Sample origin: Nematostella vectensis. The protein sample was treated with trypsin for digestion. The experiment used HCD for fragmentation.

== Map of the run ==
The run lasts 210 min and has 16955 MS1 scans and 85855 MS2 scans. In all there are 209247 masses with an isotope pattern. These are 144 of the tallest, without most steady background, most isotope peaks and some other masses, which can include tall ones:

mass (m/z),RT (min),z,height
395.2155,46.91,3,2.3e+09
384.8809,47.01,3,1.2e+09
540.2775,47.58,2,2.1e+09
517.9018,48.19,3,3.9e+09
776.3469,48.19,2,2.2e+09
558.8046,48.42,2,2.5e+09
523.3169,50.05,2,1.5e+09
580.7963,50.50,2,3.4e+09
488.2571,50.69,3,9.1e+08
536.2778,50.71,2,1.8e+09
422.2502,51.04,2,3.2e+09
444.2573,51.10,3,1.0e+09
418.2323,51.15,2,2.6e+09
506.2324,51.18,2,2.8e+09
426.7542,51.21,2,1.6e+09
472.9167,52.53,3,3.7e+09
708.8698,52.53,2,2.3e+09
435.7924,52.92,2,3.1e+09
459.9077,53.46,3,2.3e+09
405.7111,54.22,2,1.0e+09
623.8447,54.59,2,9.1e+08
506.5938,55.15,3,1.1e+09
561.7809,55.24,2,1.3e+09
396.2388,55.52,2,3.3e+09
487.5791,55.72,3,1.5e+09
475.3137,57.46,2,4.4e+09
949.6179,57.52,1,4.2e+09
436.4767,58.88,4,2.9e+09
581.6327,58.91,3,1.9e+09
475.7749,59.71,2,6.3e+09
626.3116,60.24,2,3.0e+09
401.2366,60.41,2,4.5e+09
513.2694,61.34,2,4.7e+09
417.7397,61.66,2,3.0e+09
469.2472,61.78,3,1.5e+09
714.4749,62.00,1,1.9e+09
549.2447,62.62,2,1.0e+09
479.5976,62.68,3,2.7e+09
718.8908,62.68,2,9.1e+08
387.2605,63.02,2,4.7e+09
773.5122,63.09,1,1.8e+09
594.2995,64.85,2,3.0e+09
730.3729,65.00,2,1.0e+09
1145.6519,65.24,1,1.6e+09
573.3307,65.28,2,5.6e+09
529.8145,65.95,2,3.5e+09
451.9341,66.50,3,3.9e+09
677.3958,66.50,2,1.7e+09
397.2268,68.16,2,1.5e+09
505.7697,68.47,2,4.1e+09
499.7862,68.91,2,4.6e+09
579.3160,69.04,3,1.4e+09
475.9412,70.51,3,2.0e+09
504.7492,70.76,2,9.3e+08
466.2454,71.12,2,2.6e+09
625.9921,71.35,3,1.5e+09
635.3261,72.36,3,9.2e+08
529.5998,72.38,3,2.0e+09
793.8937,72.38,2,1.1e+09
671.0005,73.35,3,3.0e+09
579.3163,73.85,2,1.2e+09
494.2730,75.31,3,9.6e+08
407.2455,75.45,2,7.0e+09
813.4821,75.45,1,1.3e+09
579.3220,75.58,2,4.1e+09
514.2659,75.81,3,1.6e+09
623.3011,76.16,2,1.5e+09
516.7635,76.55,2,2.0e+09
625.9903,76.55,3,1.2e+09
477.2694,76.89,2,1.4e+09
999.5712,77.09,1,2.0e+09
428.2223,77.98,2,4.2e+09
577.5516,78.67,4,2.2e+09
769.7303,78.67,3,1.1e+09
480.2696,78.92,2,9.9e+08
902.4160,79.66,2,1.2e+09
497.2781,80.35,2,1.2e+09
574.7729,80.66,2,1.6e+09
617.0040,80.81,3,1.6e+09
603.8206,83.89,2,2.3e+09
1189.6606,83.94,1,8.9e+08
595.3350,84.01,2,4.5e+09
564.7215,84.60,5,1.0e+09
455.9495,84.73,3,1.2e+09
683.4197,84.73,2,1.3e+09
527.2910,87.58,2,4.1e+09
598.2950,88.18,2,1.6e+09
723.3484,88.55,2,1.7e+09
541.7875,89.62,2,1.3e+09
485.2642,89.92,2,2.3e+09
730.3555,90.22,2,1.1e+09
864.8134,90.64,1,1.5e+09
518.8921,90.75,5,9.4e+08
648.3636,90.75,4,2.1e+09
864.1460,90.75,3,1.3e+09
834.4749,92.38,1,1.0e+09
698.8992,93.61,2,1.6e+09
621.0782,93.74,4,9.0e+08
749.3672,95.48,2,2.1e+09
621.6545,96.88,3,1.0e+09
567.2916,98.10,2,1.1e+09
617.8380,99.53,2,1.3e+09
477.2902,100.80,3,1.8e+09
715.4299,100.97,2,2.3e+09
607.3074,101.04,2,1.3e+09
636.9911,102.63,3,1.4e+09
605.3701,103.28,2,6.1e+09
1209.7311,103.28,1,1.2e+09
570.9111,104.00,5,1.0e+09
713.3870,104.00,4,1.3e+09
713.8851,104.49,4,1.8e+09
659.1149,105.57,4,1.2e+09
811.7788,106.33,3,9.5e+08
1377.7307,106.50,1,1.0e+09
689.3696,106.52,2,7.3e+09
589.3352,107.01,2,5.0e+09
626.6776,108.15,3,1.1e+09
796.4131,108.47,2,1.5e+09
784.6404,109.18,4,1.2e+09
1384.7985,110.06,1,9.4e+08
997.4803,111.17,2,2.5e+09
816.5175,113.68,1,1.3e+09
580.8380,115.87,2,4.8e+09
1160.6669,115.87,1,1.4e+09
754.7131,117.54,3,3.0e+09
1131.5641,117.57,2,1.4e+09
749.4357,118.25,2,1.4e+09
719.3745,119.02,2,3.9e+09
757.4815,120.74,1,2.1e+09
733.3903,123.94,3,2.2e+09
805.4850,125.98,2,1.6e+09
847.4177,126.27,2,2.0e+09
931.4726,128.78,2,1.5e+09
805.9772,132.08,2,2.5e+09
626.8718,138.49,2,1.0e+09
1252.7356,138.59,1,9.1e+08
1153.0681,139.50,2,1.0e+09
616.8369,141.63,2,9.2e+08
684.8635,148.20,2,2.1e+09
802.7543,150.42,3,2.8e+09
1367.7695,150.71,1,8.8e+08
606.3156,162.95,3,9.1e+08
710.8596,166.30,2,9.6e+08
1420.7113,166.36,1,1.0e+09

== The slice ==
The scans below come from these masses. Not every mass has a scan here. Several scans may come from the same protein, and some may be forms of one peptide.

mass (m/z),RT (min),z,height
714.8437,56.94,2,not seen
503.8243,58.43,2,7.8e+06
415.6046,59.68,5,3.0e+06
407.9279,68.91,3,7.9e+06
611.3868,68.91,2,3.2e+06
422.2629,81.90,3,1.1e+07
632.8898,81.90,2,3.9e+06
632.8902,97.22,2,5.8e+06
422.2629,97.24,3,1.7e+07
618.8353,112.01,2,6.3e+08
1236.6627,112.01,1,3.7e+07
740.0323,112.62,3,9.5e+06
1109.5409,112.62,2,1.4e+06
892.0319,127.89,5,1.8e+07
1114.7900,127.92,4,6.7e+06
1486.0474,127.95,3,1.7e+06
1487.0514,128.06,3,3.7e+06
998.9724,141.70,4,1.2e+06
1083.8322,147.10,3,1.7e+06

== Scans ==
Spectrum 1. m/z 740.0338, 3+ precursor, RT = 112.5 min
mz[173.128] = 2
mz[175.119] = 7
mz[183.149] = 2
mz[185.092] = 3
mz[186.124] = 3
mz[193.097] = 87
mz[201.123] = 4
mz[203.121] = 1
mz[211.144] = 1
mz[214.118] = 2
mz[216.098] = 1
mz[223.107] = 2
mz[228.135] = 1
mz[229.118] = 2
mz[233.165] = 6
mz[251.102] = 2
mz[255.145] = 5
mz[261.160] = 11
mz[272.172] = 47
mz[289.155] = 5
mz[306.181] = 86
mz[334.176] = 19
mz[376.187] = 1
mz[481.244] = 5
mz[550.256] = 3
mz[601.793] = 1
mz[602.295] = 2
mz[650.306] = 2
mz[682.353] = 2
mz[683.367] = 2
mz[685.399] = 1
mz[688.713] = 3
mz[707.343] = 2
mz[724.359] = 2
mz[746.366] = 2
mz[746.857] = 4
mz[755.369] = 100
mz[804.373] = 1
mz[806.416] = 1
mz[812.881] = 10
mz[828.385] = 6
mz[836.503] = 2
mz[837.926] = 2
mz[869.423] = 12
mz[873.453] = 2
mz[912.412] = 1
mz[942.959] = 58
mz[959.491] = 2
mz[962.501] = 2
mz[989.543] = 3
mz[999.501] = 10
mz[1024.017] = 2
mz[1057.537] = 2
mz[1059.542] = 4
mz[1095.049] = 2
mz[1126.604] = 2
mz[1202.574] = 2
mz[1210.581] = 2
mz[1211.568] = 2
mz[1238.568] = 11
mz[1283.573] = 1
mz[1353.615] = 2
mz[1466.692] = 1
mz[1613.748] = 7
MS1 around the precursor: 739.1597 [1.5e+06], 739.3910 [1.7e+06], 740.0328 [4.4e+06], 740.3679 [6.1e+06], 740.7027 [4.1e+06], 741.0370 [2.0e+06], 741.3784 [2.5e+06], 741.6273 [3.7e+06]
Matches:
1. [+57.0215]-YLFIDPLAERDTYYEPR (85%)
Source protein: Uncharacterized protein (NEMVEDRAFT_v1g243058, A7S5T2)
Annotation: {"y1": 175.119, "PL-CO internal": 183.149, "a1": 193.097, "ID-CO internal": 201.123, "PL internal": 211.144, "ID internal": 229.118, "LF-CO internal": 233.165, "y2-NH3": 255.145, "LF internal": 261.160, "y2": 272.172, "a2": 306.181, "b2": 334.176, "FID internal": 376.187, "b3": 481.244, "y8(2+)": 550.256, "y10(2+)": 650.306, "PLAERD internal": 682.353, "y12-NH3(2+)": 746.857, "y12(2+)": 755.369, "y13-NH3(2+)": 804.373, "b6": 806.416, "y13(2+)": 812.881, "y6": 828.385, "y14(2+)": 869.423, "y15(2+)": 942.959, "y16(2+)": 999.501}

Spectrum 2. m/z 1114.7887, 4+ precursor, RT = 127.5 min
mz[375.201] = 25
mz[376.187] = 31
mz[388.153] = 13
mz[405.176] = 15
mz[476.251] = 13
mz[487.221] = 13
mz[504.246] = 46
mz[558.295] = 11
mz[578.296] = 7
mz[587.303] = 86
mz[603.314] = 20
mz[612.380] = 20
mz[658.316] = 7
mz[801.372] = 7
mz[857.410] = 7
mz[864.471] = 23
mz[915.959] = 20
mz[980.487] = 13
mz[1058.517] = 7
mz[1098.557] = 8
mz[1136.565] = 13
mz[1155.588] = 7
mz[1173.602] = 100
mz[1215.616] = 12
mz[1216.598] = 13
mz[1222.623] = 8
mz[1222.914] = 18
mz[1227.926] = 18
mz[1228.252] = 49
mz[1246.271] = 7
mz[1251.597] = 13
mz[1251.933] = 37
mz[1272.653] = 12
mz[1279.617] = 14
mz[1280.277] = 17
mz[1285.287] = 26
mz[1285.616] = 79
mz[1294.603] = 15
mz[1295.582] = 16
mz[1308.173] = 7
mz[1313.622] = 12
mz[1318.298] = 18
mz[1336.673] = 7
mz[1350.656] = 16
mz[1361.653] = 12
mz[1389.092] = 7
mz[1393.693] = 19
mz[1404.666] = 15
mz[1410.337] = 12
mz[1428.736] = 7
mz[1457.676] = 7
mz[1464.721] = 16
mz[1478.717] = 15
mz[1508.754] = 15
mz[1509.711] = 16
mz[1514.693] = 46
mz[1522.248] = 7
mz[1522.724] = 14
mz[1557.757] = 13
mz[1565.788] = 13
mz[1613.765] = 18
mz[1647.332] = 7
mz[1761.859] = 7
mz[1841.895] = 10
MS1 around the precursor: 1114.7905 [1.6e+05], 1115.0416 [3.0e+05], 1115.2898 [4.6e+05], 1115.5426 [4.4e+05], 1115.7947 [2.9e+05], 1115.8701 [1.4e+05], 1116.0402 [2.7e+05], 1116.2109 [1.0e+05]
Matches:
1. VQFEVTAC[+57.0215]DNYLC[+57.0215]LEALSLRDYFLAAGYPPDHDKHTVK (90%)
Source protein: Uncharacterized protein (NEMVEDRAFT_v1g243058, A7S5T2)
Annotation: {"b3": 375.201, "FEV internal": 376.187, "QFE internal": 405.176, "a4": 476.251, "b4-NH3": 487.221, "b4": 504.246, "y10-H2O(2+)": 578.296, "y10(2+)": 587.303, "b5": 603.314, "y5": 612.380, "y7": 864.471, "y10-H2O": 1155.588, "y10": 1173.602, "y21(2+)": 1215.616, "y31(3+)": 1227.926, "y31(3+) M+1": 1228.252, "y32(3+)": 1251.597, "y32(3+) M+1": 1251.933, "y33(3+)": 1285.287, "y33(3+) M+1": 1285.616, "y34(3+)": 1318.298, "y11": 1336.673, "y12": 1393.693, "b23(2+)": 1404.666, "y36(3+)": 1410.337, "y25(2+)": 1428.736, "y13": 1464.721, "y26(2+)": 1508.754}

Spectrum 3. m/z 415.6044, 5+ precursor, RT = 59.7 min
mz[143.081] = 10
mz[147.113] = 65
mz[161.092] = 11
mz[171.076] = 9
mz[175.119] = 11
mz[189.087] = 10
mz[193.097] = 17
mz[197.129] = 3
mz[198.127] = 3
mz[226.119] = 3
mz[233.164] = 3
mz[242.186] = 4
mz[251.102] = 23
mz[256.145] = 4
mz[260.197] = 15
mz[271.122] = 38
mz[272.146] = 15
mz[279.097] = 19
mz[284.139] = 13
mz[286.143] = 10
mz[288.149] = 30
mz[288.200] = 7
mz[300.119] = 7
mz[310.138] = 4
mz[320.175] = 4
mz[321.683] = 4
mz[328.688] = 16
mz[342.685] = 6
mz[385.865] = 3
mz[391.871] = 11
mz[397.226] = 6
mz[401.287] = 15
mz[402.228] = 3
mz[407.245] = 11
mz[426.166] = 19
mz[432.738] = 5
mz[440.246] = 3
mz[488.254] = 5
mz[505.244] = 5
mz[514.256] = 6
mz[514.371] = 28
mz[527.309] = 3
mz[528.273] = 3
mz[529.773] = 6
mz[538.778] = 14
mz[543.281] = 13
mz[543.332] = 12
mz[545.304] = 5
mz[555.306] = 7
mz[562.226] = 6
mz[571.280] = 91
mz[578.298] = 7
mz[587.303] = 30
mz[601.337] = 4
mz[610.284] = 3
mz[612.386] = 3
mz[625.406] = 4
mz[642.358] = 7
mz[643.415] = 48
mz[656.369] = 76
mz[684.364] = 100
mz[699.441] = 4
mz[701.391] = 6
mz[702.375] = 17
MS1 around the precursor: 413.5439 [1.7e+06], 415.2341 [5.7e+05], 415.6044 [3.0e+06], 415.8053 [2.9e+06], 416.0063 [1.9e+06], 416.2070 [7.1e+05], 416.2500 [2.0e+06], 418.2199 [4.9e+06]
Matches:
1. DYFLAAGYPPDHDKHTVK (90%)
Source protein: Uncharacterized protein (NEMVEDRAFT_v1g243058, A7S5T2)
Annotation: {"y1": 147.113, "a2": 251.102, "b2": 279.097, "PPD internal": 310.138, "y10(3+)": 391.871, "b3": 426.166, "y7(2+)": 432.738, "y9-H2O(2+)": 529.773, "y9(2+)": 538.778, "PPDHD internal": 562.226, "y10-H2O(2+)": 578.298, "y10(2+)": 587.303, "b5": 610.284, "y5": 612.386}

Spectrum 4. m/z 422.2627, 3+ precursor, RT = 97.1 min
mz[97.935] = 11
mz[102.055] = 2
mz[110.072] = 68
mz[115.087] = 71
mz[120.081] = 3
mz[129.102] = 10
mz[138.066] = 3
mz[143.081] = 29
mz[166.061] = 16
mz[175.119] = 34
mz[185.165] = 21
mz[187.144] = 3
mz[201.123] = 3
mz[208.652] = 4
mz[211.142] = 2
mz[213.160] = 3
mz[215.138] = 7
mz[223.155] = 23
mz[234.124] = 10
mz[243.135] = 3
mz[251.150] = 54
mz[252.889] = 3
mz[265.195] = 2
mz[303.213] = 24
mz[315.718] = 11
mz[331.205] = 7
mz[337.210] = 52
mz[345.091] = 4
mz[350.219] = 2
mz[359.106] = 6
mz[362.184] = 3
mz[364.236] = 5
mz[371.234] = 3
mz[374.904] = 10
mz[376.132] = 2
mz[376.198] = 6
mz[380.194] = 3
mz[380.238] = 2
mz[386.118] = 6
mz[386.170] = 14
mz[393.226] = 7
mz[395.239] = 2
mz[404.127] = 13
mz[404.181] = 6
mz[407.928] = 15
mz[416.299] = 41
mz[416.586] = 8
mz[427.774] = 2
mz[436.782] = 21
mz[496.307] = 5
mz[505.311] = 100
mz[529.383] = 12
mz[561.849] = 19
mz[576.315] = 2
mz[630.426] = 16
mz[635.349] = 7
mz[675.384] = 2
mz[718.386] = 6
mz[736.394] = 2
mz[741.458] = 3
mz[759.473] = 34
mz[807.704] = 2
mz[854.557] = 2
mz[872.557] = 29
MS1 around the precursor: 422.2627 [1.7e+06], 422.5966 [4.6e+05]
Matches:
1. [+43.0058]-VIHLETLLKR (85%)
Source protein: Uncharacterized protein (NEMVEDRAFT_v1g243058, A7S5T2)
Annotation: {"imm(E)": 102.055, "imm(H)": 110.072, "a1": 115.087, "b1": 143.081, "y1": 175.119, "TL-CO internal": 187.144, "y3(2+)": 208.652, "TL internal": 215.138, "IH-CO internal": 223.155, "LE internal": 243.135, "IH internal": 251.150, "y4(2+)": 265.195, "y2": 303.213, "y5(2+)": 315.718, "y8(3+)": 337.210, "HLE-H2O internal": 362.184, "IHL internal": 364.236, "y6-H2O(2+)": 371.234, "y9(3+)": 374.904, "HLE internal": 380.194, "y6(2+)": 380.238, "b3": 393.226, "y3": 416.299, "p-NH3(3+)": 416.586, "y7-H2O(2+)": 427.774, "y7(2+)": 436.782, "y8-H2O(2+)": 496.307, "y8(2+)": 505.311, "y4": 529.383, "y9(2+)": 561.849, "y5": 630.426, "b5": 635.349, "b6-H2O": 718.386, "b6": 736.394, "y6-H2O": 741.458, "y6": 759.473, "y7": 872.557}

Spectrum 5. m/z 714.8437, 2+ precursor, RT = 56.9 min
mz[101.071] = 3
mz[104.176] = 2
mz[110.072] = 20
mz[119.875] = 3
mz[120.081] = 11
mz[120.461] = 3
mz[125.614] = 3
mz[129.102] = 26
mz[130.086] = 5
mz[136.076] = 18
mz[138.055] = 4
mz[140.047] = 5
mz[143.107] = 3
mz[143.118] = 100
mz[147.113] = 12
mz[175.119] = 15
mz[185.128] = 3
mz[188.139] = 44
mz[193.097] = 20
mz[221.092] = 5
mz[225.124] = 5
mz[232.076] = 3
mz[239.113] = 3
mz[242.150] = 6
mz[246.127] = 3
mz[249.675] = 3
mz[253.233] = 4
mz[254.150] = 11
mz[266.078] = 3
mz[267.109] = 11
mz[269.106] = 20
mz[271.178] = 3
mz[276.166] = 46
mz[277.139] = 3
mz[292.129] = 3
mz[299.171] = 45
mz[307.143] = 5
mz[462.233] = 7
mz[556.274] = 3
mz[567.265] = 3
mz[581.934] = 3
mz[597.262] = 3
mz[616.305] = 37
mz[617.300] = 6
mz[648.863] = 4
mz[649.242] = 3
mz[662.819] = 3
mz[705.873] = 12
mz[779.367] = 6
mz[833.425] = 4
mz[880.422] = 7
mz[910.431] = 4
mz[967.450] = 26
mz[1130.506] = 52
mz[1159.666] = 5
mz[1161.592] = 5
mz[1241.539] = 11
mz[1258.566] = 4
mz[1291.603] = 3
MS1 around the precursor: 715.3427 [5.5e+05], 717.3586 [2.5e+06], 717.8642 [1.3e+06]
Matches:
1. [+57.0215]-LQYSTYPAGDTR (85%)
Source protein: Uncharacterized protein (NEMVEDRAFT_v1g243058, A7S5T2)
Annotation: {"imm(Q)": 101.071, "imm(Y)": 136.076, "a1": 143.118, "y1": 175.119, "a2": 271.178, "y2": 276.166, "QY internal": 292.129, "b2": 299.171, "b3": 462.233, "y6": 616.305, "y7": 779.367, "y8": 880.422, "b7": 910.431, "y9": 967.450, "y10": 1130.506, "y11-NH3": 1241.539, "y11": 1258.566}

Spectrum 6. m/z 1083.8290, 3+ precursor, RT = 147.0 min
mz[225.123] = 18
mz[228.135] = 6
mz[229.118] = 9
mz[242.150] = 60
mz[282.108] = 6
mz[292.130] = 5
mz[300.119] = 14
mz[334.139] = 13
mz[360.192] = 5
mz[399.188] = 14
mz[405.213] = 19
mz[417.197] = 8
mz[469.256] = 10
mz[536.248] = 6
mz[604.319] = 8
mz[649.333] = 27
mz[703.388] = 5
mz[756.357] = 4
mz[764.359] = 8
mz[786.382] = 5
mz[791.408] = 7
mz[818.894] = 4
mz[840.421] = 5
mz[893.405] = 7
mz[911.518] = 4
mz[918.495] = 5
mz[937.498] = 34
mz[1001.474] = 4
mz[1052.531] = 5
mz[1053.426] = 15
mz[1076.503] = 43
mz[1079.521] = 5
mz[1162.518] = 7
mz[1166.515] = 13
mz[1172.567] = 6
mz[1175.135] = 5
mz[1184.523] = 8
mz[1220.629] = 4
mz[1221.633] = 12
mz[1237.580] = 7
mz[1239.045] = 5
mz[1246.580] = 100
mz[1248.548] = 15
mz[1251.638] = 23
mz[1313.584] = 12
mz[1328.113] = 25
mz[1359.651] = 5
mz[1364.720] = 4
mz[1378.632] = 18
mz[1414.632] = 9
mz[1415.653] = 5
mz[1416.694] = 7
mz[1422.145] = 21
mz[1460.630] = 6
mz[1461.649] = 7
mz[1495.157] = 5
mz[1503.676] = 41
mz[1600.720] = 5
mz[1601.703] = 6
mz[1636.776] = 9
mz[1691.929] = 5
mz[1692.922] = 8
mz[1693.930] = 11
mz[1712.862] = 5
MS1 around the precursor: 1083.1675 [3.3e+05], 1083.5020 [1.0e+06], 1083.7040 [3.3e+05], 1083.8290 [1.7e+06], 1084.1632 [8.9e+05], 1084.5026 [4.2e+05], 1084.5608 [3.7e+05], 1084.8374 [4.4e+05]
Matches:
1. LQYSTYPAGDTRFFWTFLC[+57.0215]EDLTMER isolated at M+2 (99%)
Source protein: Uncharacterized protein (NEMVEDRAFT_v1g243058, A7S5T2)
Annotation: {"b2-NH3": 225.123, "DL internal": 229.118, "b2": 242.150, "QY internal": 292.130, "b3": 405.213, "y4": 536.248, "y5": 649.333, "b6": 756.357, "y6": 764.359, "y7": 893.405, "y8": 1053.426, "y16(2+)": 1076.503, "y18(2+)": 1162.518, "y9": 1166.515, "y20-H2O(2+)": 1237.580, "y20(2+)": 1246.580, "y10": 1313.584, "y21(2+)": 1328.113, "y22(2+)": 1378.632, "y11": 1414.632, "y23(2+)": 1422.145, "y24-NH3(2+)": 1495.157, "y24(2+)": 1503.676, "y12": 1600.720}

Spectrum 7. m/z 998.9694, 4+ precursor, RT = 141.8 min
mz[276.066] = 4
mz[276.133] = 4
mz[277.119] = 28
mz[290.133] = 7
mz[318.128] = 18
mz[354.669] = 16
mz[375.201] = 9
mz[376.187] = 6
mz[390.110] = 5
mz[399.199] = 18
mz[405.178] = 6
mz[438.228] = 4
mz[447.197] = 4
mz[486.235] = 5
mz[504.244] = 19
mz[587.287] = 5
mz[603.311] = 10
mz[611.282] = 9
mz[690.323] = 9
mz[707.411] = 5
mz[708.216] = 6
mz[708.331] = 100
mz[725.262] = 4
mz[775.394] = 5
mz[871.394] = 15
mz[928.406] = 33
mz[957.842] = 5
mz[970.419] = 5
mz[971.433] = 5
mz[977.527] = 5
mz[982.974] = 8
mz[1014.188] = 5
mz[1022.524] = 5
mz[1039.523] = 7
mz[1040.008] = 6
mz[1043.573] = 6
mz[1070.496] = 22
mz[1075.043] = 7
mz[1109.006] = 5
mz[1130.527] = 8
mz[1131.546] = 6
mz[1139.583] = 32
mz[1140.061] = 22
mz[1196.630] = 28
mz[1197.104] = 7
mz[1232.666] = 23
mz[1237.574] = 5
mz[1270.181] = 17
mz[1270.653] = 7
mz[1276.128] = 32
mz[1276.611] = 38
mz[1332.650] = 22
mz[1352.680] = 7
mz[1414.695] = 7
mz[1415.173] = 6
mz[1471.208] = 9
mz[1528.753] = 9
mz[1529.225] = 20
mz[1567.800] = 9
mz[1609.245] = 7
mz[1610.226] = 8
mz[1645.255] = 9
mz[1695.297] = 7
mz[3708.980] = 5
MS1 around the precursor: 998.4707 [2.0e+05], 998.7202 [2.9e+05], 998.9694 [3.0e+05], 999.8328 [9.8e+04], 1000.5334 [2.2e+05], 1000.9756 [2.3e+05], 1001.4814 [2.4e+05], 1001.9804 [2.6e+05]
Matches:
1. VQFEVTAC[+57.0215]DN[+0.9840]YLC[+57.0215]LEALSLRDYFLAAGYPPDHDK isolated at M+1 (80%)
2. VQFEVTAC[+57.0215]DNYLC[+57.0215]LEALSLRDYFLAAGYPPDHDK isolated at M+2 (10%)
Either deamidation, or the instrument picked a heavier isotope.
Source protein: Uncharacterized protein (NEMVEDRAFT_v1g243058, A7S5T2)
Annotation (first sequence): {"C[+57.0215]D internal": 276.066, "QF internal": 276.133, "FE internal": 277.119, "y6(2+)": 354.669, "b3": 375.201, "FEV internal": 376.187, "y3": 399.199, "QFE internal": 405.178, "PPDH internal": 447.197, "b4-H2O": 486.235, "b4": 504.244, "b5": 603.311, "y5": 611.282, "y6-H2O": 690.323, "y6": 708.331, "b7": 775.394, "y7": 871.394, "y8": 928.406, "y17(2+)": 982.974, "y18(2+)": 1039.523, "y10": 1070.496, "y19(2+)": 1075.043, "y29(3+)": 1130.527, "y20(2+)": 1139.583, "y22(2+)": 1276.128, "y23(2+)": 1332.650, "y26(2+)": 1529.225, "y27(2+)": 1609.245, "y29(2+)": 1695.297}

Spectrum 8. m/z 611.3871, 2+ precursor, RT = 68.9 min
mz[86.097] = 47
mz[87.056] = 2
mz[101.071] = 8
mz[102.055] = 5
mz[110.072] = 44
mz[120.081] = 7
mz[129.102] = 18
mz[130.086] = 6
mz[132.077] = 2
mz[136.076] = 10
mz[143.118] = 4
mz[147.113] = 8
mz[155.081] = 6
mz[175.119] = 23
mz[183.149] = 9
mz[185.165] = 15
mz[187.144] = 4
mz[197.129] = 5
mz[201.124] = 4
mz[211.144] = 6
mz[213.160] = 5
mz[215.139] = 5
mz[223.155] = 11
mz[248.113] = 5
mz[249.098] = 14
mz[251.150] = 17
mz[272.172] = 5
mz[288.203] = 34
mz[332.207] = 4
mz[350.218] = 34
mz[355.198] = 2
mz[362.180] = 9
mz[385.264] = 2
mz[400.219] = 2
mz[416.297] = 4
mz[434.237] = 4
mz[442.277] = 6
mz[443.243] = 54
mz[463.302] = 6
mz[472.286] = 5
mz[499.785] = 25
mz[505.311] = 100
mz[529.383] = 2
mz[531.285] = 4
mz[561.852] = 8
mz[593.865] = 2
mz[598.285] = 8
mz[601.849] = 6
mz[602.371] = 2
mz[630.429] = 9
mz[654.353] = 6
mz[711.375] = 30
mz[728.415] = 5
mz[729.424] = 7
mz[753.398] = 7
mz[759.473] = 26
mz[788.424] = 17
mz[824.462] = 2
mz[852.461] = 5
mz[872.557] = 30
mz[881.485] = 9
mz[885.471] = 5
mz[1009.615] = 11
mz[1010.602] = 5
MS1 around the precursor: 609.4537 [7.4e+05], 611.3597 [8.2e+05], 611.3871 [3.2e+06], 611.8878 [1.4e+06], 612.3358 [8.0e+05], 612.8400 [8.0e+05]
Relative to scan 4, this peptide measures about 43.01 Da lighter. Recurring here: that scan's y1, y3, y4, y5, y6, y7, y8(2+) and y9(2+). Shifted by that mass: that scan's b3 to 350.218.
Matches:
1. VIHLETLLKR (99%)
Source protein: Uncharacterized protein (NEMVEDRAFT_v1g243058, A7S5T2)
Annotation: {"imm(L/I)": 86.097, "imm(E)": 102.055, "imm(H)": 110.072, "y1": 175.119, "a2": 185.165, "TL-CO internal": 187.144, "TL-H2O internal": 197.129, "b2": 213.160, "TL internal": 215.139, "IH-CO internal": 223.155, "IH internal": 251.150, "b3-H2O": 332.207, "b3": 350.218, "y3": 416.297, "b4": 463.302, "y8(2+)": 505.311, "y4": 529.383, "y9(2+)": 561.852, "y5": 630.429, "y6": 759.473, "y7": 872.557, "y8": 1009.615}

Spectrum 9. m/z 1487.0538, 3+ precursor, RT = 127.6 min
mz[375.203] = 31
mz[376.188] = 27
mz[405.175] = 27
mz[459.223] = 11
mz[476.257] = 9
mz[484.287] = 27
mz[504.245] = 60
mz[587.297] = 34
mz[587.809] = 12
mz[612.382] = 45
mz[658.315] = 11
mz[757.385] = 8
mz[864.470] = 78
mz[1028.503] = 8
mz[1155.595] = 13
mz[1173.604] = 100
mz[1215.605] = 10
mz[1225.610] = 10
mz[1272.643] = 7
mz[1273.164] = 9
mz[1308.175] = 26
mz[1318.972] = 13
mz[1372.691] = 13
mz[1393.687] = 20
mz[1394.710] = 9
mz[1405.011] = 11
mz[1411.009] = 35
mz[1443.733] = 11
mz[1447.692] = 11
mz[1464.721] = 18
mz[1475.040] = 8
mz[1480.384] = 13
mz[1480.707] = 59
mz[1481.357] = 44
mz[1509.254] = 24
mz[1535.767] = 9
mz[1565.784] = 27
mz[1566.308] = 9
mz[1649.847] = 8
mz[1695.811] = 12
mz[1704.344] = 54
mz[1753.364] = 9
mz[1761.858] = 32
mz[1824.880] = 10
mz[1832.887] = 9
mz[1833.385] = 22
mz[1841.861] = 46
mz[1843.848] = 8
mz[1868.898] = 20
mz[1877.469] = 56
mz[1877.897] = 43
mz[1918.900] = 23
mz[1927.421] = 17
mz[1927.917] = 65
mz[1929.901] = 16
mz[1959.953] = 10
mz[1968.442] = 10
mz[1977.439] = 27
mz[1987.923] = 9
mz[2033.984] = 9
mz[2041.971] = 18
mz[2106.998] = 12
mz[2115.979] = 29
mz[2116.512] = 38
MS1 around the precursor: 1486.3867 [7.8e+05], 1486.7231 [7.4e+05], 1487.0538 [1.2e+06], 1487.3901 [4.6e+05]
Matches:
1. VQFEVTAC[+57.0215]DN[+0.9840]YLC[+57.0215]LEALSLRDYFLAAGYPPDHDKHTVK isolated at M+2 (90%)
Source protein: Uncharacterized protein (NEMVEDRAFT_v1g243058, A7S5T2)
Annotation: {"b3": 375.203, "FEV internal": 376.188, "QFE internal": 405.175, "y4": 484.287, "b4": 504.245, "y10(2+)": 587.297, "y5": 612.382, "b7-H2O": 757.385, "y7": 864.470, "y18-H2O(2+)": 1028.503, "y10-H2O": 1155.595, "y10": 1173.604, "y21(2+)": 1215.605, "y12": 1393.687, "y13-NH3": 1447.692, "y13": 1464.721, "p-H2O(3+)": 1480.384, "p-NH3(3+)": 1480.707, "y14": 1535.767, "y29-NH3(2+)": 1695.811, "y29(2+)": 1704.344, "y30(2+)": 1761.858, "y31-H2O(2+)": 1832.887, "y31-H2O(2+) M+1": 1833.385, "y31(2+)": 1841.861, "y32-NH3(2+)": 1868.898, "y33-H2O(2+)": 1918.900, "y33(2+)": 1927.917, "y34-H2O(2+)": 1968.442, "y34(2+)": 1977.439, "y35(2+)": 2041.971, "y36-NH3(2+)": 2106.998}

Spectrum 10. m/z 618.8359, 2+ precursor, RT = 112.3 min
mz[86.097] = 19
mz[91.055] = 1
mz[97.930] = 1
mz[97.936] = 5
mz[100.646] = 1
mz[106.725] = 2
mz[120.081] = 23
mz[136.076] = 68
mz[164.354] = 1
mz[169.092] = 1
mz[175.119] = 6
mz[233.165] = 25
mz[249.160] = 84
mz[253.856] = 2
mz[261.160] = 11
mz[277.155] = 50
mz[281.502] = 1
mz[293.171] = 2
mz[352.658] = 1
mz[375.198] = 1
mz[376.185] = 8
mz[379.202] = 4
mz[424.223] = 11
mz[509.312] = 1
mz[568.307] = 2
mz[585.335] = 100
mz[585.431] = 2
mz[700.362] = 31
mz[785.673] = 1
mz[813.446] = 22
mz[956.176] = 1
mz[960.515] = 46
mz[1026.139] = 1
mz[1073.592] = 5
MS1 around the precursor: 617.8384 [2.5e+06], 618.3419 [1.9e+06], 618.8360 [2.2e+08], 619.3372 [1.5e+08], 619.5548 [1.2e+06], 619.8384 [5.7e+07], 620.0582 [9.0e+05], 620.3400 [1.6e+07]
Matches:
1. YLFIDPLAER (99%)
Source protein: Uncharacterized protein (NEMVEDRAFT_v1g243058, A7S5T2)
Annotation: {"imm(L/I)": 86.097, "imm(F)": 120.081, "imm(Y)": 136.076, "y1": 175.119, "LF-CO internal": 233.165, "a2": 249.160, "LF internal": 261.160, "b2": 277.155, "y5(2+)": 293.171, "y3": 375.198, "FID internal": 376.185, "b3": 424.223, "y5-NH3": 568.307, "y5": 585.335, "y6": 700.362, "y7": 813.446, "y8": 960.515, "y9": 1073.592}

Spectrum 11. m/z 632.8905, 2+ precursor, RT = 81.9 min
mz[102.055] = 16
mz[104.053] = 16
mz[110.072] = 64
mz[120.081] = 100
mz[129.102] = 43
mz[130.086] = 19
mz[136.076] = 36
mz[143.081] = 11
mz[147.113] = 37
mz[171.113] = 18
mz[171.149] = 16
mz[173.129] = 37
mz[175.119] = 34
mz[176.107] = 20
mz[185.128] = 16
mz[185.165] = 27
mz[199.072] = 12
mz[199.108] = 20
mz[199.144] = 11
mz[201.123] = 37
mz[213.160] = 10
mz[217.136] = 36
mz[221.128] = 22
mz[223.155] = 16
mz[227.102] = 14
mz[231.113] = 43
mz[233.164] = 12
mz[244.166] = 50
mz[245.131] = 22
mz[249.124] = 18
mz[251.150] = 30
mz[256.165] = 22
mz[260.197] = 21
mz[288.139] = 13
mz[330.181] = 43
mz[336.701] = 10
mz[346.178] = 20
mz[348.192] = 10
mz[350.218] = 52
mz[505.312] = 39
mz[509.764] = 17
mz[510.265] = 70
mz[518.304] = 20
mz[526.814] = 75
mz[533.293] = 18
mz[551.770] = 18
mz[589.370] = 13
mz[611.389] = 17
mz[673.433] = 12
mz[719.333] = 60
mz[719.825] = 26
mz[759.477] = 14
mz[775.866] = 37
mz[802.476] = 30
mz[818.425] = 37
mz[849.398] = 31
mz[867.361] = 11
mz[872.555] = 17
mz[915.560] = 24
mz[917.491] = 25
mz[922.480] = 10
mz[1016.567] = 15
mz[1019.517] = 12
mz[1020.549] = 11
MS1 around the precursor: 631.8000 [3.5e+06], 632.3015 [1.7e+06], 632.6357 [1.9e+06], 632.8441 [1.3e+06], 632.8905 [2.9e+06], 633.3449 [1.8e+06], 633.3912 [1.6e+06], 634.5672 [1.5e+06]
Compared with scan 8, this peptide measures about 43.01 Da heavier. Shared peaks include that scan's b2, b3 and y1. Shifted by that mass, divided by the ion's charge: scan 8's y5 to 673.433, y6 to 802.476, y7 to 915.560, y8(2+) to 526.814.
Matches:
1. VIHLETLLK[+43.0058]R (90%)
Source protein: Uncharacterized protein (NEMVEDRAFT_v1g243058, A7S5T2)
Annotation: {"imm(E)": 102.055, "imm(H)": 110.072, "y1": 175.119, "a2": 185.165, "b2": 213.160, "b3": 350.218, "y8-NH3(2+)": 518.304, "y8(2+)": 526.814, "y5": 673.433, "y6": 802.476, "y7": 915.560}

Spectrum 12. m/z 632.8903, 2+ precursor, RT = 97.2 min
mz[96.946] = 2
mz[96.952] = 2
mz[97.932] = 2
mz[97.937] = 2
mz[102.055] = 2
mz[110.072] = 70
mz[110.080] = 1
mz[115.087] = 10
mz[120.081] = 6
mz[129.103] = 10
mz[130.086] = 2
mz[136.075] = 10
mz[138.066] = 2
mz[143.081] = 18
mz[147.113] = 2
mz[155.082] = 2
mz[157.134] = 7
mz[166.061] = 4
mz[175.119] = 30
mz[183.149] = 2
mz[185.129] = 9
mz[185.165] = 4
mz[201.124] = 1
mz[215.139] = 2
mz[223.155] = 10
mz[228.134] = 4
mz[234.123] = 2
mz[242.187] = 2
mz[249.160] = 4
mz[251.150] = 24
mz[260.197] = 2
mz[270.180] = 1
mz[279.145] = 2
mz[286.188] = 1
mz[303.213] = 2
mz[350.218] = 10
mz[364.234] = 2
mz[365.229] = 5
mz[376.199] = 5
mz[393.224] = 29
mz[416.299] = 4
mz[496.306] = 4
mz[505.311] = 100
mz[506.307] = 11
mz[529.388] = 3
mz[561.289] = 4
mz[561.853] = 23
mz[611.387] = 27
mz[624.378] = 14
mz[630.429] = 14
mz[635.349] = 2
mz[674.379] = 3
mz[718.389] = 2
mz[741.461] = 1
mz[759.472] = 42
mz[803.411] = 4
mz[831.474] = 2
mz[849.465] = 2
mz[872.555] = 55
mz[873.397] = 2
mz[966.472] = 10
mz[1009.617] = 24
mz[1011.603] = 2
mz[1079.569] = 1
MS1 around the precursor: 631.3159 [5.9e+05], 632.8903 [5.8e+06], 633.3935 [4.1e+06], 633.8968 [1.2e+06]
The same neutral mass as scan 4, in a different charge state and at about the same time. Recurring here: scan 4's y1, y2, y3, y5, y6, y7, y8(2+) and y9(2+).
Matches:
1. [+43.0058]-VIHLETLLKR (90%)
Source protein: Uncharacterized protein (NEMVEDRAFT_v1g243058, A7S5T2)
Annotation: {"imm(E)": 102.055, "imm(H)": 110.072, "a1": 115.087, "b1": 143.081, "y1": 175.119, "TL internal": 215.139, "IH-CO internal": 223.155, "LK internal": 242.187, "IH internal": 251.150, "y2-NH3": 286.188, "y2": 303.213, "IHL internal": 364.234, "a3": 365.229, "b3": 393.224, "y3": 416.299, "y8-H2O(2+)": 496.306, "y8(2+)": 505.311, "b4": 506.307, "y9(2+)": 561.853, "p-NH3(2+)": 624.378, "y5": 630.429, "b5": 635.349, "b6-H2O": 718.389, "y6-H2O": 741.461, "y6": 759.472, "b7-H2O": 831.474, "y7": 872.555, "y8": 1009.617}

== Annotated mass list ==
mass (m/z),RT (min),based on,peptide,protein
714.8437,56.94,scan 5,[+57.0215]-LQYSTYPAGDTR,Uncharacterized protein (A7S5T2)
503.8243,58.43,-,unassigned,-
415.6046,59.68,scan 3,DYFLAAGYPPDHDKHTVK,Uncharacterized protein (A7S5T2)
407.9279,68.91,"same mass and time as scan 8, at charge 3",VIHLETLLKR,Uncharacterized protein (A7S5T2)
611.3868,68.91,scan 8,VIHLETLLKR,Uncharacterized protein (A7S5T2)
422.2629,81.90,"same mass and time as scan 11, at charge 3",VIHLETLLK[+43.0058]R,Uncharacterized protein (A7S5T2)
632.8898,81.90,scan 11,VIHLETLLK[+43.0058]R,Uncharacterized protein (A7S5T2)
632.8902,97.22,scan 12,[+43.0058]-VIHLETLLKR,Uncharacterized protein (A7S5T2)
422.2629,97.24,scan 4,[+43.0058]-VIHLETLLKR,Uncharacterized protein (A7S5T2)
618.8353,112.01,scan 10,YLFIDPLAER,Uncharacterized protein (A7S5T2)
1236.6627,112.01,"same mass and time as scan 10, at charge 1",YLFIDPLAER,Uncharacterized protein (A7S5T2)
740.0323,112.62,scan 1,[+57.0215]-YLFIDPLAERDTYYEPR,Uncharacterized protein (A7S5T2)
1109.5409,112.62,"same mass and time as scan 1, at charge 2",[+57.0215]-YLFIDPLAERDTYYEPR,Uncharacterized protein (A7S5T2)
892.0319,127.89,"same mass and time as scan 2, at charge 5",VQFEVTAC[+57.0215]DNYLC[+57.0215]LEALSLRDYFLAAGYPPDHDKHTVK,Uncharacterized protein (A7S5T2)
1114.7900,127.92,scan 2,VQFEVTAC[+57.0215]DNYLC[+57.0215]LEALSLRDYFLAAGYPPDHDKHTVK,Uncharacterized protein (A7S5T2)
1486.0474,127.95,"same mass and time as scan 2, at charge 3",VQFEVTAC[+57.0215]DNYLC[+57.0215]LEALSLRDYFLAAGYPPDHDKHTVK,Uncharacterized protein (A7S5T2)
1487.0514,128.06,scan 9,VQFEVTAC[+57.0215]DN[+0.9840]YLC[+57.0215]LEALSLRDYFLAAGYPPDHDKHTVK isolated at M+2,Uncharacterized protein (A7S5T2)
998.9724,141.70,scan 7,VQFEVTAC[+57.0215]DN[+0.9840]YLC[+57.0215]LEALSLRDYFLAAGYPPDHDK isolated at M+1 (uncertain),Uncharacterized protein (A7S5T2)
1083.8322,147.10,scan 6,LQYSTYPAGDTRFFWTFLC[+57.0215]EDLTMER isolated at M+2,Uncharacterized protein (A7S5T2)

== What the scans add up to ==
- Scans 1, 2, 3, 4, 5, 6, 7, 8, 9, 10, 11 and 12: 8 peptides of Uncharacterized protein (NEMVEDRAFT_v1g243058, A7S5T2). These scans cover residues 33-42 and 59-139 of its 329 residues.